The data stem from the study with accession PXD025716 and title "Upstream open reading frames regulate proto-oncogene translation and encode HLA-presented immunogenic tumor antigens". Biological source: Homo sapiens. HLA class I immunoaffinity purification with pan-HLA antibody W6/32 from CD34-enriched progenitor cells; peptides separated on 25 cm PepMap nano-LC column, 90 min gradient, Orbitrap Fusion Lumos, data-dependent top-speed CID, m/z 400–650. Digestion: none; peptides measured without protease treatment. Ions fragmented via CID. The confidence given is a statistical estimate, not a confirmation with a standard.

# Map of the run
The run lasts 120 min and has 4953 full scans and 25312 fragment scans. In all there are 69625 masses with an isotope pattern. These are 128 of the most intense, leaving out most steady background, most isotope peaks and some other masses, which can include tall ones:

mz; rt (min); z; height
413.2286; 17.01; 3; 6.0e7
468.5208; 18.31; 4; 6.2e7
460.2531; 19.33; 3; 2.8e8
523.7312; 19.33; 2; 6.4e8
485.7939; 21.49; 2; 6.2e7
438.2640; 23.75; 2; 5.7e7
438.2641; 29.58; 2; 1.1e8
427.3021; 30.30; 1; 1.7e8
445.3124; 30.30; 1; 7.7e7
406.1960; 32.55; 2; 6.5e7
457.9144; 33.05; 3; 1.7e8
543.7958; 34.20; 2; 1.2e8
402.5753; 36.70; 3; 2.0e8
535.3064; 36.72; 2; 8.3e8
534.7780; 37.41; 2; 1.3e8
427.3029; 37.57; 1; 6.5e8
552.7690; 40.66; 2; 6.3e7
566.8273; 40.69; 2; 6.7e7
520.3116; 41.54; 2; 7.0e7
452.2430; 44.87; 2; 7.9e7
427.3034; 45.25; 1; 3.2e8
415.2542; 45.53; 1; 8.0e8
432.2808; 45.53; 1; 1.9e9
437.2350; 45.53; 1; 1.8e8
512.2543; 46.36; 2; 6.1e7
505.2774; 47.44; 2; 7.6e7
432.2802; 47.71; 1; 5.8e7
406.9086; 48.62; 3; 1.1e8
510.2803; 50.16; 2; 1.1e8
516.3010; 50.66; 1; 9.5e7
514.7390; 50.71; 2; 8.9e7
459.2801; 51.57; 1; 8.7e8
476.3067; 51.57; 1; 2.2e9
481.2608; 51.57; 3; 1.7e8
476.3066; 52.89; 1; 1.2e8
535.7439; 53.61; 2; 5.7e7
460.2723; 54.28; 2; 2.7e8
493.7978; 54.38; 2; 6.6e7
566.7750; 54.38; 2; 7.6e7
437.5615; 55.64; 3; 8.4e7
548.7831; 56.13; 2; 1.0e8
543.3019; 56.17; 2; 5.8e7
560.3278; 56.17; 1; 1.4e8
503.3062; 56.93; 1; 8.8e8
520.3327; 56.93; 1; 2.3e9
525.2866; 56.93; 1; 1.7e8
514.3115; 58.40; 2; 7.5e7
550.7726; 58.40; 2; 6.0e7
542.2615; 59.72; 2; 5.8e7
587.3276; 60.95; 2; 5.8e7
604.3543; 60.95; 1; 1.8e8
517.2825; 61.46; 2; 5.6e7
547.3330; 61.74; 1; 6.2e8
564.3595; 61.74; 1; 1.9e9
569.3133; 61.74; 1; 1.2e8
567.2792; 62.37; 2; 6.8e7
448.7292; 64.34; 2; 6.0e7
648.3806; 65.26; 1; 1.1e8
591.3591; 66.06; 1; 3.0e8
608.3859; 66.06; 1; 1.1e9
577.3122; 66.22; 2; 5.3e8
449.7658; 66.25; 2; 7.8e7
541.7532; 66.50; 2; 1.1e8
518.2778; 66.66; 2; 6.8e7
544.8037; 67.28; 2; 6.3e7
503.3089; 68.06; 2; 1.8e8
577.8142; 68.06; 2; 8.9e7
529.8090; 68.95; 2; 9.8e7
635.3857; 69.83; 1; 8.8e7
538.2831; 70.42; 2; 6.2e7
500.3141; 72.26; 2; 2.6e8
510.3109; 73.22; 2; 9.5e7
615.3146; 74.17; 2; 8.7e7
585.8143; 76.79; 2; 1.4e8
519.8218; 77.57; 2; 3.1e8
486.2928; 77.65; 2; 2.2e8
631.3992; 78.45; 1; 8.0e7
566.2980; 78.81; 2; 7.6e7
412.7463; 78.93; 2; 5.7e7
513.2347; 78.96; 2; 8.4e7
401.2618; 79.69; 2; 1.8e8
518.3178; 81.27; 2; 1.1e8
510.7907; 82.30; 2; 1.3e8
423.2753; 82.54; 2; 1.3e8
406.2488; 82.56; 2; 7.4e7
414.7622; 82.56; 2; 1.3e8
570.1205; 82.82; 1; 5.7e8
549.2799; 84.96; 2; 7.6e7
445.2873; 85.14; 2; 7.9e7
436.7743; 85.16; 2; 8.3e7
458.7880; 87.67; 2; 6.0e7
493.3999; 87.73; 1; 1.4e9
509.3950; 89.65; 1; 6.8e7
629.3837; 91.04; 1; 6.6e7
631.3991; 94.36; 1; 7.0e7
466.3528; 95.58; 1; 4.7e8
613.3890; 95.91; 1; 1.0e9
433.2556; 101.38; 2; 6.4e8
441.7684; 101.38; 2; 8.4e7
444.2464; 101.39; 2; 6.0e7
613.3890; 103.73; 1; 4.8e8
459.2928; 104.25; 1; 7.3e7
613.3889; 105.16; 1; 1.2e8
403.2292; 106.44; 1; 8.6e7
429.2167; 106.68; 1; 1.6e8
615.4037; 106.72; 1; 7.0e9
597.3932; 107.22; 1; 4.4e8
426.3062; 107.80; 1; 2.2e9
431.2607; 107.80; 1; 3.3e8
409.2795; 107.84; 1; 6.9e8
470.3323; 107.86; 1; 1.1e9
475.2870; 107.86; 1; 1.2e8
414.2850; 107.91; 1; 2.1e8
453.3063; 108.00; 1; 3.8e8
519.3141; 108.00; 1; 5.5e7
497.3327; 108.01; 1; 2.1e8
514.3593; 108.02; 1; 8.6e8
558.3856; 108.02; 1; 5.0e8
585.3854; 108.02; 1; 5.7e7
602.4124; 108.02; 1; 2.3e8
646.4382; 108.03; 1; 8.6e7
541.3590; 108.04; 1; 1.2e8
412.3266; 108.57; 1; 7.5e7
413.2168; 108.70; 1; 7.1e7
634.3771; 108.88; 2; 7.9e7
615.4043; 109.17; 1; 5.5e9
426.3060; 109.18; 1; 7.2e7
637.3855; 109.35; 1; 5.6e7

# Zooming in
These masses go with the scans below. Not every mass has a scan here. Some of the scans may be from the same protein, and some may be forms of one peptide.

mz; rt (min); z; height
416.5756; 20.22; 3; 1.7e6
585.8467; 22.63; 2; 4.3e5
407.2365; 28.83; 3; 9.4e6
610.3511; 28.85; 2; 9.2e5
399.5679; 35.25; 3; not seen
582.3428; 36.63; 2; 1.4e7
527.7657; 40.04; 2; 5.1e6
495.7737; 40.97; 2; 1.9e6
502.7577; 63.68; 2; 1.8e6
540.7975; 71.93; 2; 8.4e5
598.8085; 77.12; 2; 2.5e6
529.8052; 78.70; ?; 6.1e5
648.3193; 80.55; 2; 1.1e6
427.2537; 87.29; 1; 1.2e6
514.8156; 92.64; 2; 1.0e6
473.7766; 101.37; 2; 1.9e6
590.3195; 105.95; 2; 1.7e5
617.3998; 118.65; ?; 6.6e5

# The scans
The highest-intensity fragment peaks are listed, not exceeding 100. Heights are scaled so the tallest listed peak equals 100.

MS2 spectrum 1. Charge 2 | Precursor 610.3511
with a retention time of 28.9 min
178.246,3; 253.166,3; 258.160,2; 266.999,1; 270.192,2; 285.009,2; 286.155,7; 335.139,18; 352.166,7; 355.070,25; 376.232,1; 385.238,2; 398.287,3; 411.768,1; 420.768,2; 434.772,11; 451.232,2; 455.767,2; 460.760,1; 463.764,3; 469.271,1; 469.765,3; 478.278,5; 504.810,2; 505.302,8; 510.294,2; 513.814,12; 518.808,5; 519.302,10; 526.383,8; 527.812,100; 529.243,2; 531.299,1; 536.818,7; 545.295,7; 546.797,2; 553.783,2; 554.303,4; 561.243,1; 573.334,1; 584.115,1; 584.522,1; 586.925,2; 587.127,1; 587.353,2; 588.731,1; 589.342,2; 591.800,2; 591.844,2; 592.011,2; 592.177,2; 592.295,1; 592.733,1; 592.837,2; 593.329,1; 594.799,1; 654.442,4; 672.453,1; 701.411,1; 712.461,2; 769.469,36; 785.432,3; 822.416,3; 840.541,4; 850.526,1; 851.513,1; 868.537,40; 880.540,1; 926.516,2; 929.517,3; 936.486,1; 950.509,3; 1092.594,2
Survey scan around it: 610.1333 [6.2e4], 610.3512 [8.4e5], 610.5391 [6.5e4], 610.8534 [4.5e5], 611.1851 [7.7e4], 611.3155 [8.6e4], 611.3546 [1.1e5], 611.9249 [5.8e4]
Assigned peaks: y_2 (352.166); y_3 (451.232); y_7 (822.416); y_8 (950.509); b_2 (270.192); b_3 (398.287); b_4 (526.383); b_6 (654.442); b_7 (769.469); b_7++ (385.238); b_8 (868.537); b_8++ (434.772); b_9++ (527.812); y_9-NH3++ (545.295); b_2-NH3 (253.166); b_7-H2O++ (376.232); b_8-H2O (850.526); b_8-NH3 (851.513); b_9-H2O++ (518.808); b_9-NH3++ (519.302); a_8 (840.541); int(VW-CO) (258.160); int(VW) (286.155)
Proposed peptide: IRKKGADVWF (0.99)

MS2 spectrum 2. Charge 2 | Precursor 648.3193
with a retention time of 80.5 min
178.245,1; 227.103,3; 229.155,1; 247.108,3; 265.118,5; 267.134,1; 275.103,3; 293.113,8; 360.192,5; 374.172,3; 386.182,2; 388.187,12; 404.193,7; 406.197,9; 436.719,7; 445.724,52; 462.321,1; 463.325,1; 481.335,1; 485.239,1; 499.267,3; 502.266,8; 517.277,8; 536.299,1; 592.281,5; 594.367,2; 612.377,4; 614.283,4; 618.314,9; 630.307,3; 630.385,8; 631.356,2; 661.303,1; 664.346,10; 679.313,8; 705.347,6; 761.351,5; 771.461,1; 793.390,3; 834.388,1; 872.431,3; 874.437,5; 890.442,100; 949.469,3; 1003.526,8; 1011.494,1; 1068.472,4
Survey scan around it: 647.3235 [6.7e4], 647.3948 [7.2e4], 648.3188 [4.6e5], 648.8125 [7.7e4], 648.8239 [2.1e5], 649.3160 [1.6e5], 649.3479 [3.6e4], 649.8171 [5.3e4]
Assigned peaks: y_2 (267.134); y_3 (404.193); y_4 (517.277); y_5 (664.346); y_6 (793.390); y_7 (890.442); y_7++ (445.724); y_8 (1003.526); y_8++ (502.266); b_2 (293.113); b_3 (406.197); y_3-H2O (386.182); y_4-H2O (499.267); y_7-H2O (872.431); y_7-H2O++ (436.719); b_2-H2O (275.103); b_3-H2O (388.187); b_4-H2O (485.239); b_5-H2O (614.283); b_6-H2O (761.351); b_7-H2O (874.437); b_8-H2O (1011.494); a_2 (265.118); int(PE) (227.103); int(PEF) (374.172)
Proposed peptide: EYLPEFLHTF (0.99)

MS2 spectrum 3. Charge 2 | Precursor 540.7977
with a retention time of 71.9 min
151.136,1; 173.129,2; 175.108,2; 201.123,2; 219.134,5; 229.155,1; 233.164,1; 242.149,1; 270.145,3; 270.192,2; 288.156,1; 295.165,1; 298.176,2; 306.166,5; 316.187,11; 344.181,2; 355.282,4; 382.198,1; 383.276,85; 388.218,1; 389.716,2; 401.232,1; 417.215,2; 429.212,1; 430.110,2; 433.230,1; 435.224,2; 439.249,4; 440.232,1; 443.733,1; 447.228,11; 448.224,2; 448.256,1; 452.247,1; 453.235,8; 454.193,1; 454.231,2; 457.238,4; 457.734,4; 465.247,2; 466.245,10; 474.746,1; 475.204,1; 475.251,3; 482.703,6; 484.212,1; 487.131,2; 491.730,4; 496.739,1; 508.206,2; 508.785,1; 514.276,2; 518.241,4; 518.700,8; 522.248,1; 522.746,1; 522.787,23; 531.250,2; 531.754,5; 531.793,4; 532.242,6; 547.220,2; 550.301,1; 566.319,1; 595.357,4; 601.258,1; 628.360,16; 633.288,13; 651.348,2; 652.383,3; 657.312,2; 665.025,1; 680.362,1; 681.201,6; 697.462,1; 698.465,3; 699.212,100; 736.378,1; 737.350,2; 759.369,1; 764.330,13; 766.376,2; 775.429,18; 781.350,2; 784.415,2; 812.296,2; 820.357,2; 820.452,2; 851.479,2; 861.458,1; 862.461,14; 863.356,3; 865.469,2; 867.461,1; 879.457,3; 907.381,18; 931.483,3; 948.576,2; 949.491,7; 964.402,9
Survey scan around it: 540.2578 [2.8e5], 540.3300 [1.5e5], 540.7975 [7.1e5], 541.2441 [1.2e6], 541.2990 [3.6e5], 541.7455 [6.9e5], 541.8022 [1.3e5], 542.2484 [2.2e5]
Assigned peaks: y_2 (219.134); y_3 (306.166); y_4 (453.235); y_5 (566.319); y_6 (680.362); b_2 (270.192); b_3 (401.232); b_5 (628.360); b_6 (775.429); b_6++ (388.218); b_7 (862.461); b_8 (949.491); b_8++ (475.251); y_2-H2O (201.123); y_3-H2O (288.156); y_4-H2O (435.224); b_8-H2O (931.483); b_8-H2O++ (466.245); prec-H2O++ (531.793)
Proposed peptide: RLMNIFSSL (0.99)

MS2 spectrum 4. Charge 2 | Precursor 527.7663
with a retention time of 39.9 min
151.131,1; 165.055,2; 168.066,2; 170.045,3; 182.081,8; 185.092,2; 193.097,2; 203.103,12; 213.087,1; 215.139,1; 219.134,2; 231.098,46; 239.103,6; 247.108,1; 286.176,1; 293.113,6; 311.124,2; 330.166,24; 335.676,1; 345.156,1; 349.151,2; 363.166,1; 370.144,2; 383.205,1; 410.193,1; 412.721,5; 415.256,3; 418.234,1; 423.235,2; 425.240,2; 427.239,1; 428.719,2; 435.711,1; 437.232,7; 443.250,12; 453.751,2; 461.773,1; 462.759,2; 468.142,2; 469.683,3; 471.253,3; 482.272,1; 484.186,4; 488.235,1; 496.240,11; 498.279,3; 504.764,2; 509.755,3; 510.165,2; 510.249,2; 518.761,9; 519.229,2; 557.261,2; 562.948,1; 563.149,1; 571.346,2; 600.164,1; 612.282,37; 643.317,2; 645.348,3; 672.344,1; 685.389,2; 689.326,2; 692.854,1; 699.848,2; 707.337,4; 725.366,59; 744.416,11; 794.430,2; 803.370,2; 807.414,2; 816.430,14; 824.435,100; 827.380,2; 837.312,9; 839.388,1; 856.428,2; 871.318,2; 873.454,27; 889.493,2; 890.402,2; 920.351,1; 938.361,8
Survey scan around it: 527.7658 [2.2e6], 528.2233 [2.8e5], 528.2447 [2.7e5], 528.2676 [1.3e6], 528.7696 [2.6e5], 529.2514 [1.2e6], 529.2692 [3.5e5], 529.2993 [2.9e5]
Assigned peaks: y_1 (182.081); y_2 (239.103); y_3 (370.144); y_4 (484.186); y_5 (612.282); y_6 (725.366); y_7 (824.435); y_7++ (412.721); b_2 (231.098); b_3 (330.166); b_4 (443.250); b_5 (571.346); b_5++ (286.176); b_6 (685.389); b_7 (816.430); b_8 (873.454); b_8++ (437.232); y_7-NH3 (807.414); b_2-H2O (213.087); b_4-H2O (425.240); b_8-NH3 (856.428); b_8-NH3++ (428.719); a_2 (203.103); a_4 (415.256); prec-H2O++ (518.761)
Proposed peptide: TEVLKNMGY (0.99)

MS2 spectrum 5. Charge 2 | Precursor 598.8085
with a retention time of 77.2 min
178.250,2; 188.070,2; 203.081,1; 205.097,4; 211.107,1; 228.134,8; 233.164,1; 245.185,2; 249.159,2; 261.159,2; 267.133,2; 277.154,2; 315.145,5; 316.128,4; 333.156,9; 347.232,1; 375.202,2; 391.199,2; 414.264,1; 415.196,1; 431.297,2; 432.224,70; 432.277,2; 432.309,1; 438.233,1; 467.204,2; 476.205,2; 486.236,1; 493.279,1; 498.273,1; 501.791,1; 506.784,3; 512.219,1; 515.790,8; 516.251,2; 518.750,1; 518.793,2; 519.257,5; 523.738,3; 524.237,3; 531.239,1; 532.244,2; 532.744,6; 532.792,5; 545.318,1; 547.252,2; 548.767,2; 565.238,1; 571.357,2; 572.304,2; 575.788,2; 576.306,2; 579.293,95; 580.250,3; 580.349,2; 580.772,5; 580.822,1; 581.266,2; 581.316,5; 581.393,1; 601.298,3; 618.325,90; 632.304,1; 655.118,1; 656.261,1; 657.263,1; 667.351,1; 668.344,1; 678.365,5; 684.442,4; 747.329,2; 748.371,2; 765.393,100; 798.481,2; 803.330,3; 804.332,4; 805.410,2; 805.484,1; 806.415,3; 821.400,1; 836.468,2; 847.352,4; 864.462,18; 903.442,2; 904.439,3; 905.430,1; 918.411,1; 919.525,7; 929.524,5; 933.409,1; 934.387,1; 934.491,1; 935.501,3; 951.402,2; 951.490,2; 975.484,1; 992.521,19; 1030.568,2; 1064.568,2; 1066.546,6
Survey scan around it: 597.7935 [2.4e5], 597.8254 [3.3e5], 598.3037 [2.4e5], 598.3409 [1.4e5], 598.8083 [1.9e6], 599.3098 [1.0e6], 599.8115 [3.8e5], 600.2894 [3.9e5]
Assigned peaks: y_1 (205.097); y_2 (333.156); y_3 (432.224); y_4 (579.293); y_5 (678.365); y_6 (806.415); b_3 (391.199); b_4 (519.257); b_5 (618.325); b_6 (765.393); b_7 (864.462); b_8 (992.521); y_2-H2O (315.145); y_2-NH3 (316.128); y_3-NH3 (415.196); b_5-NH3 (601.298); b_6-NH3 (748.371); int(QV) (228.134); int(QVF) (375.202)
Proposed peptide: VYQQVFVQW (0.98)
Probably mixed in: IYNGKLFDLL [z=2] - y_2 (245.185); b_2 (277.154); y_7 (805.484); b_7 (836.468); y_8 (919.525); b_8 (951.490)

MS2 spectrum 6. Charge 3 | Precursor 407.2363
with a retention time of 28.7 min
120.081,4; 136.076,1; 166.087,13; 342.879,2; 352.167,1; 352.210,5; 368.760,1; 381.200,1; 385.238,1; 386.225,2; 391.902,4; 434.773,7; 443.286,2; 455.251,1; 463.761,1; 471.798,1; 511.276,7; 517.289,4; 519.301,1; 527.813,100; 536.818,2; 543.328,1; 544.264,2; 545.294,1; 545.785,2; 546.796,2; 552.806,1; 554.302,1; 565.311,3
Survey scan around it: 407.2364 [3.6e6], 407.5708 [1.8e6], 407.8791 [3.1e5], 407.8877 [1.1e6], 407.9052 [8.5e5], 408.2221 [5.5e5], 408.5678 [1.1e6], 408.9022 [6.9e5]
Same neutral mass as scan 1, in a different charge state and at about the same time. The peaks in common include that scan's b_7++, b_8++, b_9++ and y_2.
Assigned peaks: y_1 (166.087); y_2 (352.167); b_7++ (385.238); b_8++ (434.773); b_9++ (527.813); y_9-NH3++ (545.294); b_9-NH3++ (519.301); immonium F (120.081)
Proposed peptide: IRKKGADVWF (0.90)

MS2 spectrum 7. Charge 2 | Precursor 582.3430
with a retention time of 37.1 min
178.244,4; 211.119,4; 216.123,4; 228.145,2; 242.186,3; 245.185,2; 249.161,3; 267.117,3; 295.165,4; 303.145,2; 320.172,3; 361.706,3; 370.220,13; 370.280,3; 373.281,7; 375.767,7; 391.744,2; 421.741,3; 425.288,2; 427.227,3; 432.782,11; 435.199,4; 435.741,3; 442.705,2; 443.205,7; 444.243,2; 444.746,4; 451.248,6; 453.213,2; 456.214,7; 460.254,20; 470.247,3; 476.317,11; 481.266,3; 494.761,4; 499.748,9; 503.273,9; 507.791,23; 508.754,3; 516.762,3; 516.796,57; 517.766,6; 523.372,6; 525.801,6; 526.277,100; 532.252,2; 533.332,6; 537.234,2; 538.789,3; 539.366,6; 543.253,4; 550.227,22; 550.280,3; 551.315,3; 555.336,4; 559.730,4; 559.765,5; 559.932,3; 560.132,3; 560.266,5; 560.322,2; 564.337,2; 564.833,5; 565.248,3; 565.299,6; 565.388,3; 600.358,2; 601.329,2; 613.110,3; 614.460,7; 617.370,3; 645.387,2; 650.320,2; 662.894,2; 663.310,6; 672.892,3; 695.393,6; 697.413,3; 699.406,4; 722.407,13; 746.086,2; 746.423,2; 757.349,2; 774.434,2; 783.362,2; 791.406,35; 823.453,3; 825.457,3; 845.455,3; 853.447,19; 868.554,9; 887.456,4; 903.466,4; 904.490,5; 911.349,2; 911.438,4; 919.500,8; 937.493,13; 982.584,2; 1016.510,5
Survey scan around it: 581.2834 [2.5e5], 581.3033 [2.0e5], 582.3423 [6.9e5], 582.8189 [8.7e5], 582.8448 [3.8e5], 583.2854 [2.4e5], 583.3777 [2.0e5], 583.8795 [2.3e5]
Assigned peaks: y_2 (245.185); y_3 (373.281); y_5 (614.460); b_2 (320.172); b_3 (435.199); b_4 (550.227); b_5 (663.310); b_6 (791.406); b_7 (919.500); b_7++ (460.254); b_8++ (516.796); b_2-NH3 (303.145); b_7-H2O++ (451.248); b_8-H2O++ (507.791); int(LKK) (370.280)
Proposed peptide: YRDDLKKLL (0.99)

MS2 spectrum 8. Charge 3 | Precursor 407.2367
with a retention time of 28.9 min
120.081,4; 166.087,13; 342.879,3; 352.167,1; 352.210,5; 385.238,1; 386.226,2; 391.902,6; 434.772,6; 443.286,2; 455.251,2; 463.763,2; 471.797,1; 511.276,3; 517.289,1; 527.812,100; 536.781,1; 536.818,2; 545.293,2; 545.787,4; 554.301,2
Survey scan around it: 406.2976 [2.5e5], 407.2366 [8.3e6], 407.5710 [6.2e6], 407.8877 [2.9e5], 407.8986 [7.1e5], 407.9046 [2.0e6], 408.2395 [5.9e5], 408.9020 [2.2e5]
Same neutral mass as scan 1, in a different charge state and at about the same time. Recurring here: scan 1's b_7++, b_8++, b_9++ and y_2.
Assigned peaks: y_1 (166.087); y_2 (352.167); b_7++ (385.238); b_8++ (434.772); b_9++ (527.812); y_9-NH3++ (545.293); immonium F (120.081)
Proposed peptide: IRKKGADVWF (0.90)

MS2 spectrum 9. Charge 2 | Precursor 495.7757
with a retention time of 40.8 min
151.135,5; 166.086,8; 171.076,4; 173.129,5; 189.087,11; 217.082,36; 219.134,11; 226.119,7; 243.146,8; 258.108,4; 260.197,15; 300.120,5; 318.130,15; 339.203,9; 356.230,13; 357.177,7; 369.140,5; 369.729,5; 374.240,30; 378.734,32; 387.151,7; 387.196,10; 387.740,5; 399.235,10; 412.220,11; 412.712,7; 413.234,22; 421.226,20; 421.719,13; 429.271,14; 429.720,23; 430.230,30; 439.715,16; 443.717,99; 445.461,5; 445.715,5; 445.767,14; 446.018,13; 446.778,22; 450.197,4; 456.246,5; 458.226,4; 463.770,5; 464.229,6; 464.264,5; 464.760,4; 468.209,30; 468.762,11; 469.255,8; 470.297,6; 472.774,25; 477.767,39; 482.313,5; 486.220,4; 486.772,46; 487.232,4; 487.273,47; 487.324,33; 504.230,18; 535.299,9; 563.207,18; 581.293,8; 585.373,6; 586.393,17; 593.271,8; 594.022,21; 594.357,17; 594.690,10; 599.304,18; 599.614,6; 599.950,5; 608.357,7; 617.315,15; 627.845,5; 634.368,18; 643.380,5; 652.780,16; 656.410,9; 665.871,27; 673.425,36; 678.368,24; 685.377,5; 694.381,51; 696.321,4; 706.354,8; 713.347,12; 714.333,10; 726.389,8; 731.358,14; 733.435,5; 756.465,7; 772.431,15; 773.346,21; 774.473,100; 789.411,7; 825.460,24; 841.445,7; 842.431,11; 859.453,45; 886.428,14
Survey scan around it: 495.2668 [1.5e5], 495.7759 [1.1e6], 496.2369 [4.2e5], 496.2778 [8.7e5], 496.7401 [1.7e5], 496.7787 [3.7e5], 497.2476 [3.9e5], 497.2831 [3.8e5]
Assigned peaks: y_2 (260.197); y_3 (374.240); y_4 (487.324); y_5 (586.393); y_6 (673.425); y_7 (774.473); y_7++ (387.740); b_2 (217.082); b_3 (318.130); b_5 (504.230); b_6 (617.315); b_7 (731.358); b_8 (859.453); b_8++ (430.230); y_3-H2O (356.230); y_4-NH3 (470.297); y_7-H2O (756.465); y_7-H2O++ (378.734); b_3-H2O (300.120); b_4-H2O (387.151); b_5-H2O (486.220); b_6-H2O (599.304); b_7-H2O (713.347); b_7-NH3 (714.333); b_8-H2O (841.445); b_8-NH3 (842.431); b_8-H2O++ (421.226); b_8-NH3++ (421.719); a_2 (189.087); prec-H2O++ (486.772); int(NK) (243.146); prec-H2O++ isotope (487.273)
Proposed peptide: SETSVLNKL (0.99)

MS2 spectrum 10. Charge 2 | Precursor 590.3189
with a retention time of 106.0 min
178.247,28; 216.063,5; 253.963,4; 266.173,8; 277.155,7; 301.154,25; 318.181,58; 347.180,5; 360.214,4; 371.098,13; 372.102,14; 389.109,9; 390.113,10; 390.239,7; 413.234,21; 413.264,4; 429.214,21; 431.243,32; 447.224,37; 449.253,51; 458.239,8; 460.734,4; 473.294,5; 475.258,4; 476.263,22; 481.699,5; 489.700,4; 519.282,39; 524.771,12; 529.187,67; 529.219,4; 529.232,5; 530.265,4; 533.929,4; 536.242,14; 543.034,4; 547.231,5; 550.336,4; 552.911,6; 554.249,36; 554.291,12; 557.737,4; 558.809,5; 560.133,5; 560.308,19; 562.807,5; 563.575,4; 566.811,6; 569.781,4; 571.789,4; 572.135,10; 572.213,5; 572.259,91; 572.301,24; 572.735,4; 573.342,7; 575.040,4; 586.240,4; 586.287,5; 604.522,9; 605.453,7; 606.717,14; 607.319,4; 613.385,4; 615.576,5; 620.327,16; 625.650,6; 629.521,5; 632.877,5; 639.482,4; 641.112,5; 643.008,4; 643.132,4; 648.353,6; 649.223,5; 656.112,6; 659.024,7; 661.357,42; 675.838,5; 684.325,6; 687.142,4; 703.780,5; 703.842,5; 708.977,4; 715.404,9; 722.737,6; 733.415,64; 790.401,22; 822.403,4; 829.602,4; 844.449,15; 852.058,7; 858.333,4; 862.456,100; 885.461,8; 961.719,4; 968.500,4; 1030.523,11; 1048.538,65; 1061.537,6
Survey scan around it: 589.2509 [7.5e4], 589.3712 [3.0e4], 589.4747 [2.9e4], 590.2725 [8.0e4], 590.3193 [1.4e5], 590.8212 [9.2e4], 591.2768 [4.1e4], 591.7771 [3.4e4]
Assigned peaks: y_2 (318.181); y_3 (447.224); y_4 (560.308); y_5 (661.357); y_6 (790.401); b_2 (277.155); b_3 (390.239); b_4 (519.282); b_5 (620.327); b_6 (733.415); b_7 (862.456); b_8 (1048.538); y_3-H2O (429.214); b_6-H2O (715.404); b_7-H2O (844.449); b_8-H2O (1030.523); int(TLEW) (530.265)
Proposed peptide: YLLETLEWL (0.99)

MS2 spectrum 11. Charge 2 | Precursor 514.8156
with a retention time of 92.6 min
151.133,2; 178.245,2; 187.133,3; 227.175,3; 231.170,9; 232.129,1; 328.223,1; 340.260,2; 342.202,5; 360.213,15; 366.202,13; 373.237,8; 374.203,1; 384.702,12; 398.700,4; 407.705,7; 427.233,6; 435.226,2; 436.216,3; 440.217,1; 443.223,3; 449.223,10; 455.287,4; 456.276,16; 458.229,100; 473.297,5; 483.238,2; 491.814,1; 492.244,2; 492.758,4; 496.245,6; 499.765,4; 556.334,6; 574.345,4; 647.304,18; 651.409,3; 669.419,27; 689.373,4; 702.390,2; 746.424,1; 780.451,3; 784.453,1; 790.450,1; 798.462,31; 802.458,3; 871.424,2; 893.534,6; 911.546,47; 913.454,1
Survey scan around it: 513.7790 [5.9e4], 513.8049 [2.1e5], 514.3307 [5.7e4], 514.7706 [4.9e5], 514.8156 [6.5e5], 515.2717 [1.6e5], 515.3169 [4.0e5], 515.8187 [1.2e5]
Assigned peaks: y_2 (231.170); y_3 (360.213); y_4 (473.297); y_5 (574.345); y_6 (689.373); y_7 (802.458); b_2 (227.175); b_3 (340.260); b_4 (455.287); b_5 (556.334); b_6 (669.419); b_7 (798.462); b_8 (911.546); y_3-H2O (342.202); y_7-H2O (784.453); b_6-H2O (651.409); b_7-H2O (780.451); b_8-H2O (893.534)
Proposed peptide: ILLDTIELV (0.75); or IILDTLEIV (0.25)
I/L variants: identical fragment masses.

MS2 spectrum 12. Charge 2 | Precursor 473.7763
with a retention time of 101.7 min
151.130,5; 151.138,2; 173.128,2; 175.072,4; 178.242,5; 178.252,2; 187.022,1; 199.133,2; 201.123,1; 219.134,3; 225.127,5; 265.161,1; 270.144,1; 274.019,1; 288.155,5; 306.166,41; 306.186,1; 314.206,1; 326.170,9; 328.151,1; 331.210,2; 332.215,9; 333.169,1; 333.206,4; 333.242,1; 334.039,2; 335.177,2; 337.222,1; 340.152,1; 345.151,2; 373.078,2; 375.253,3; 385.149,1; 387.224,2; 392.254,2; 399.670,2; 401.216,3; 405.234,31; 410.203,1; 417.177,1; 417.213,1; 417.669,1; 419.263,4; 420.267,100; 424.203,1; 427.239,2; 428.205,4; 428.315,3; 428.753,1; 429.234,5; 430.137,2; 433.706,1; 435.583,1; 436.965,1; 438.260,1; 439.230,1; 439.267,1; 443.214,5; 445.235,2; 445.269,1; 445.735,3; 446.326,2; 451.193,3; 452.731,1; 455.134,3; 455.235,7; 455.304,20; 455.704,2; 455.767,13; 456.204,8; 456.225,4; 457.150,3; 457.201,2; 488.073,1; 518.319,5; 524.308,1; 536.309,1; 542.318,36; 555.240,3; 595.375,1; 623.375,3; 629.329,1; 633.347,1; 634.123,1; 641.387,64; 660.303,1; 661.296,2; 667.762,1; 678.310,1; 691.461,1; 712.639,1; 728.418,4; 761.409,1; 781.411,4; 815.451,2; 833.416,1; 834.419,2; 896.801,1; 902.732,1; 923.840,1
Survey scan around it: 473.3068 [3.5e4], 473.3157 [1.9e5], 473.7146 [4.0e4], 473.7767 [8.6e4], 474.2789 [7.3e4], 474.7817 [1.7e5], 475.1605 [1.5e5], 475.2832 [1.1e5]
Assigned peaks: y_2 (219.134); y_3 (306.166); y_4 (405.234); y_5 (518.319); y_6 (633.347); b_2 (201.123); b_3 (314.206); b_4 (429.234); b_5 (542.318); b_6 (641.387); b_7 (728.418); b_8 (815.451); y_3-H2O (288.155); y_4-H2O (387.224); b_5-H2O (524.308); b_6-H2O (623.375); a_2 (173.128)
Proposed peptide: SLLDIVSSL (0.99)

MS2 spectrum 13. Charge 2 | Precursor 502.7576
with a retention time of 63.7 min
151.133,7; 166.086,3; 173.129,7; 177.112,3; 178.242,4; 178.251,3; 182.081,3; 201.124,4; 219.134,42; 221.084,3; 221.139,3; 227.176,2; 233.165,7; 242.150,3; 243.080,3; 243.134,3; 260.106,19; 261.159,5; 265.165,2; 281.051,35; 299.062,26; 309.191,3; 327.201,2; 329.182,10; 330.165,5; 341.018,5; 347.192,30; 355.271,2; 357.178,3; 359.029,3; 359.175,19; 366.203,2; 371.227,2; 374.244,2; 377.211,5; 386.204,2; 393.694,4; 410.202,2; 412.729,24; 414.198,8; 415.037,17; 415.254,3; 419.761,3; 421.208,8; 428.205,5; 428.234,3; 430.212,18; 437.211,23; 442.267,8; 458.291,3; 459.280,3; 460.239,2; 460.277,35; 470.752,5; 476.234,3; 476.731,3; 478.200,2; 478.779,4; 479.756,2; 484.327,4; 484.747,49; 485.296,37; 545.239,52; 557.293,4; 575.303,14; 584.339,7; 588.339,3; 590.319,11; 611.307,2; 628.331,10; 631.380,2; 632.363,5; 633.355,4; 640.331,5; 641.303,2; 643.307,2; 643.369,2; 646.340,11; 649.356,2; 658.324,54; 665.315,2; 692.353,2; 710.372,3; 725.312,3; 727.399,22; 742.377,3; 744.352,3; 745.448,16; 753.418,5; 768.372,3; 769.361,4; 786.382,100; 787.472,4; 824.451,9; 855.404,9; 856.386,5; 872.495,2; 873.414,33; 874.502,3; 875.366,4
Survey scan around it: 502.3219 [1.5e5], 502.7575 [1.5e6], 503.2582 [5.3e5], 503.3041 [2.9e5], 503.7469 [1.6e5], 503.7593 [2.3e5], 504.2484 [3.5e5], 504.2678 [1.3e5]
Assigned peaks: y_2 (219.134); y_3 (347.192); y_4 (460.277); y_5 (575.303); y_6 (646.340); b_2 (260.106); b_3 (359.175); b_4 (430.212); b_5 (545.239); b_6 (658.324); b_7 (786.382); b_8 (873.414); y_2-H2O (201.124); y_3-H2O (329.182); y_3-NH3 (330.165); y_4-H2O (442.267); y_5-H2O (557.293); y_6-H2O (628.331); y_7-H2O (727.399); b_2-NH3 (243.080); b_6-NH3 (641.303); b_7-H2O (768.372); b_7-NH3 (769.361); b_8-H2O (855.404); b_8-NH3 (856.386); int(LQ) (242.150); int(DLQ) (357.178); int(QVAD) (414.198)
Proposed peptide: MQVADLQSI (0.99)

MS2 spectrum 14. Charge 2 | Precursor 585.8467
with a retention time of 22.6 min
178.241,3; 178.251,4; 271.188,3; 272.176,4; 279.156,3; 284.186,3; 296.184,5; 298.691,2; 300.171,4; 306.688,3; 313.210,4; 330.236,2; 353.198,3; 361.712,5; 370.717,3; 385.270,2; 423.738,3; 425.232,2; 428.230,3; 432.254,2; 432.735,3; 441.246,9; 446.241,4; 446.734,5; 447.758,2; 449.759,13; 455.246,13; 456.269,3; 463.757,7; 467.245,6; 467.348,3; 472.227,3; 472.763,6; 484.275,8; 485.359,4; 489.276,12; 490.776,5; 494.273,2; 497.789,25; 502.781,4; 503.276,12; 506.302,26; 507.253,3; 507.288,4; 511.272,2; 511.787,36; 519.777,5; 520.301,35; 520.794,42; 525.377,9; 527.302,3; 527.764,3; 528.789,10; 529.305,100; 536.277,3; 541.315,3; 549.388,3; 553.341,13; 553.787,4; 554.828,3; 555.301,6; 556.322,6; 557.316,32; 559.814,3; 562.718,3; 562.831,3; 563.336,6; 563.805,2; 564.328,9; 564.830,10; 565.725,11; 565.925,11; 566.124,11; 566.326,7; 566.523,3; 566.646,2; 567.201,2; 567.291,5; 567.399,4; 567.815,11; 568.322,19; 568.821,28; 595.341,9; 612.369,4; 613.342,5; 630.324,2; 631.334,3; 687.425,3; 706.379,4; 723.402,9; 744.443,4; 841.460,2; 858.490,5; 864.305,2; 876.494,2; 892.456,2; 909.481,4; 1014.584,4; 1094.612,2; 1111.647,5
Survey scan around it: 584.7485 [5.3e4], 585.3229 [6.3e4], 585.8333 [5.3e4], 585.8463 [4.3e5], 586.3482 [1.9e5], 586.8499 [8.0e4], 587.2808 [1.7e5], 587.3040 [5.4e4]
Assigned peaks: y_5 (687.425); y_6 (744.443); y_7 (858.490); y_8 (1014.584); b_2 (313.210); b_4 (484.275); b_5 (612.369); b_5++ (306.688); b_6++ (370.717); b_7++ (463.757); b_8++ (520.301); y_4-H2O (541.315); y_7-NH3 (841.460); b_2-NH3 (296.184); b_4-NH3 (467.245); b_5-NH3 (595.341); b_6-NH3 (723.402); b_6-H2O++ (361.712); b_7-NH3 (909.481); b_7-NH3++ (455.246); b_8-NH3++ (511.787); int(QWL) (428.230); int(RNGK) (456.269); int(KQWL) (556.322)
Proposed peptide: RRNGKQWLL (0.99)

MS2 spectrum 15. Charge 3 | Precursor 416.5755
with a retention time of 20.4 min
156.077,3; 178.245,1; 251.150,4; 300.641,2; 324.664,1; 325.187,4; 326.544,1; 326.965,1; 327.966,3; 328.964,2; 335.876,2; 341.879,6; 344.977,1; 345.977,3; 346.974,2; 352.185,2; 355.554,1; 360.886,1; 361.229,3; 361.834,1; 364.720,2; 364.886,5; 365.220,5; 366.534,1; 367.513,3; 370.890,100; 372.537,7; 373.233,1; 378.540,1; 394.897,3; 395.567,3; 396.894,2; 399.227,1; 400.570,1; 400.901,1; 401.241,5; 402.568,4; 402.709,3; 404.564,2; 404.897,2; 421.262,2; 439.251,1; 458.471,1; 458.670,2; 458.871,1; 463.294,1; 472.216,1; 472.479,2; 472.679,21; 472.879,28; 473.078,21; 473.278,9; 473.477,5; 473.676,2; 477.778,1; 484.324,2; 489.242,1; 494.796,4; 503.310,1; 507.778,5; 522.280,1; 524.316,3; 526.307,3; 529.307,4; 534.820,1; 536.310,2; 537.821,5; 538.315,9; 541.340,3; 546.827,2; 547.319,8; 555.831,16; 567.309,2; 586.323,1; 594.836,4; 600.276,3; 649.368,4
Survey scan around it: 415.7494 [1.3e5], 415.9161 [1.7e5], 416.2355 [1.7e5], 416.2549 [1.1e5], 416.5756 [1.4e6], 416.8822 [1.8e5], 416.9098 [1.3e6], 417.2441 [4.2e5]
Assigned peaks: y_1 (156.077); b_5++ (373.233); b_7++ (503.310); b_8++ (546.827); y_6-H2O++ (402.709); b_5-NH3++ (364.720); b_6-NH3++ (421.262); b_7-NH3++ (494.796); b_8-H2O++ (537.821); b_8-NH3++ (538.315)
Proposed peptide: RRIYRIFSH (0.80)

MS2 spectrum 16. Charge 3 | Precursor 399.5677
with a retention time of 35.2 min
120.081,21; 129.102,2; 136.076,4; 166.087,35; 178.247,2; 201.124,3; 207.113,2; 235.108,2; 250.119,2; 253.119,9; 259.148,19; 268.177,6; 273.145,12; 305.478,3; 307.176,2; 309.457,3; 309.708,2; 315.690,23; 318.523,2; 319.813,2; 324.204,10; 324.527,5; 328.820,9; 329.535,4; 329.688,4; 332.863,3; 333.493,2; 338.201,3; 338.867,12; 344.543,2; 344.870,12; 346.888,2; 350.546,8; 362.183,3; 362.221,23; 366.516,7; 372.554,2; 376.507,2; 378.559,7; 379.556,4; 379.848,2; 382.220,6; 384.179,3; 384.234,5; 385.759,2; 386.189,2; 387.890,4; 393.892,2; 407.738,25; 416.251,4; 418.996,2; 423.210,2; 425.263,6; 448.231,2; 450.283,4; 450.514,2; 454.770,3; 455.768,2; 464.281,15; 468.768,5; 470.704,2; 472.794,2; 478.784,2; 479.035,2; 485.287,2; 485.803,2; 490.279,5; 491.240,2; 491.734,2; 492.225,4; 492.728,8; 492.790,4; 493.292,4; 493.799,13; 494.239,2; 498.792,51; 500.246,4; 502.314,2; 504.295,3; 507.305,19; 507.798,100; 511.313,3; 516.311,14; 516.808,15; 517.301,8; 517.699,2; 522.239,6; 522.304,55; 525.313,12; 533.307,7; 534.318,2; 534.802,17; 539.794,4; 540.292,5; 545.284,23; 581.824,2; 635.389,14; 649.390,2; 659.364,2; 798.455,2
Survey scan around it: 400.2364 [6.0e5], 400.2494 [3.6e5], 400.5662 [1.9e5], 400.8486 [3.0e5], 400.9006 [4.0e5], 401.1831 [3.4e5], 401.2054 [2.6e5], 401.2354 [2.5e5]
Assigned peaks: y_1 (166.087); y_2 (253.119); y_4 (522.304); y_5 (635.389); y_6 (798.455); y_8++ (534.802); b_5++ (338.201); b_6++ (416.251); b_7++ (472.794); b_8++ (516.311); y_2-H2O (235.108); y_4-H2O (504.295); b_2-NH3 (268.177); b_3-NH3 (382.220); b_4-NH3 (545.284); b_4-NH3++ (273.145); b_5-NH3++ (329.688); b_6-NH3++ (407.738); b_7-NH3++ (464.281); b_8-H2O++ (507.305); b_8-NH3++ (507.798); prec-NH3+++ (393.892); int(LS) (201.124); immonium F (120.081); immonium Y (136.076); b_8++ isotope (516.808)
Proposed peptide: KRNYIRLSF (0.99)

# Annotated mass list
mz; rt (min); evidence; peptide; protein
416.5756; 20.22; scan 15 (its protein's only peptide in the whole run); RRIYRIFSH (uncertain); MOB4, if the peptide is right (rests on one peptide)
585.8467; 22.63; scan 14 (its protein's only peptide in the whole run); RRNGKQWLL; FAHD2B (or a close relative) (rests on one peptide)
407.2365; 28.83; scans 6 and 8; IRKKGADVWF; S100A8
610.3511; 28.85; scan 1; IRKKGADVWF; S100A8
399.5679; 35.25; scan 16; KRNYIRLSF; POLE
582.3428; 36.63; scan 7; YRDDLKKLL; S100A8
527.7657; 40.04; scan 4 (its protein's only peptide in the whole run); TEVLKNMGY; CHMP4B (rests on one peptide)
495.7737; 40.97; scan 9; SETSVLNKL; ABCA13
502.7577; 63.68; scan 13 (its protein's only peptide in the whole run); MQVADLQSI; SP1 (rests on one peptide)
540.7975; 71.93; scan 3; RLMNIFSSL; ABCA13
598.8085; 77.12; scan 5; VYQQVFVQW; ABCA13
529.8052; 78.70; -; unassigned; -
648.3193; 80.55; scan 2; EYLPEFLHTF; ABCA13
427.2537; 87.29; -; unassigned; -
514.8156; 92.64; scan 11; ILLDTIELV (I or L uncertain); ABCA13 (or a close relative)
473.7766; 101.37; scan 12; SLLDIVSSL; ABCA13
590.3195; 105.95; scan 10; YLLETLEWL; POLE
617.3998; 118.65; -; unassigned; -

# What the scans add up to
- Scans 1, 6, 7 and 8: 2 peptides of Protein S100-A8 (S100A8, P05109). These scans cover residues 30-38 and 46-55 of its 93 residues.
- Scans 2, 3, 5, 9, 11 and 12: 6 peptides of ATP-binding cassette sub-family A member 13 (ABCA13, Q86UQ4). These scans cover residues 351-359, 538-546, 1797-1805, 2324-2332, 3185-3193 and 3205-3214 of its 5058 residues. 1 of the peptides could also come from a close relative.
- Scans 10 and 16: 2 peptides of DNA polymerase epsilon catalytic subunit A (POLE, Q07864). These scans cover residues 149-157 and 2269-2277 of its 2286 residues.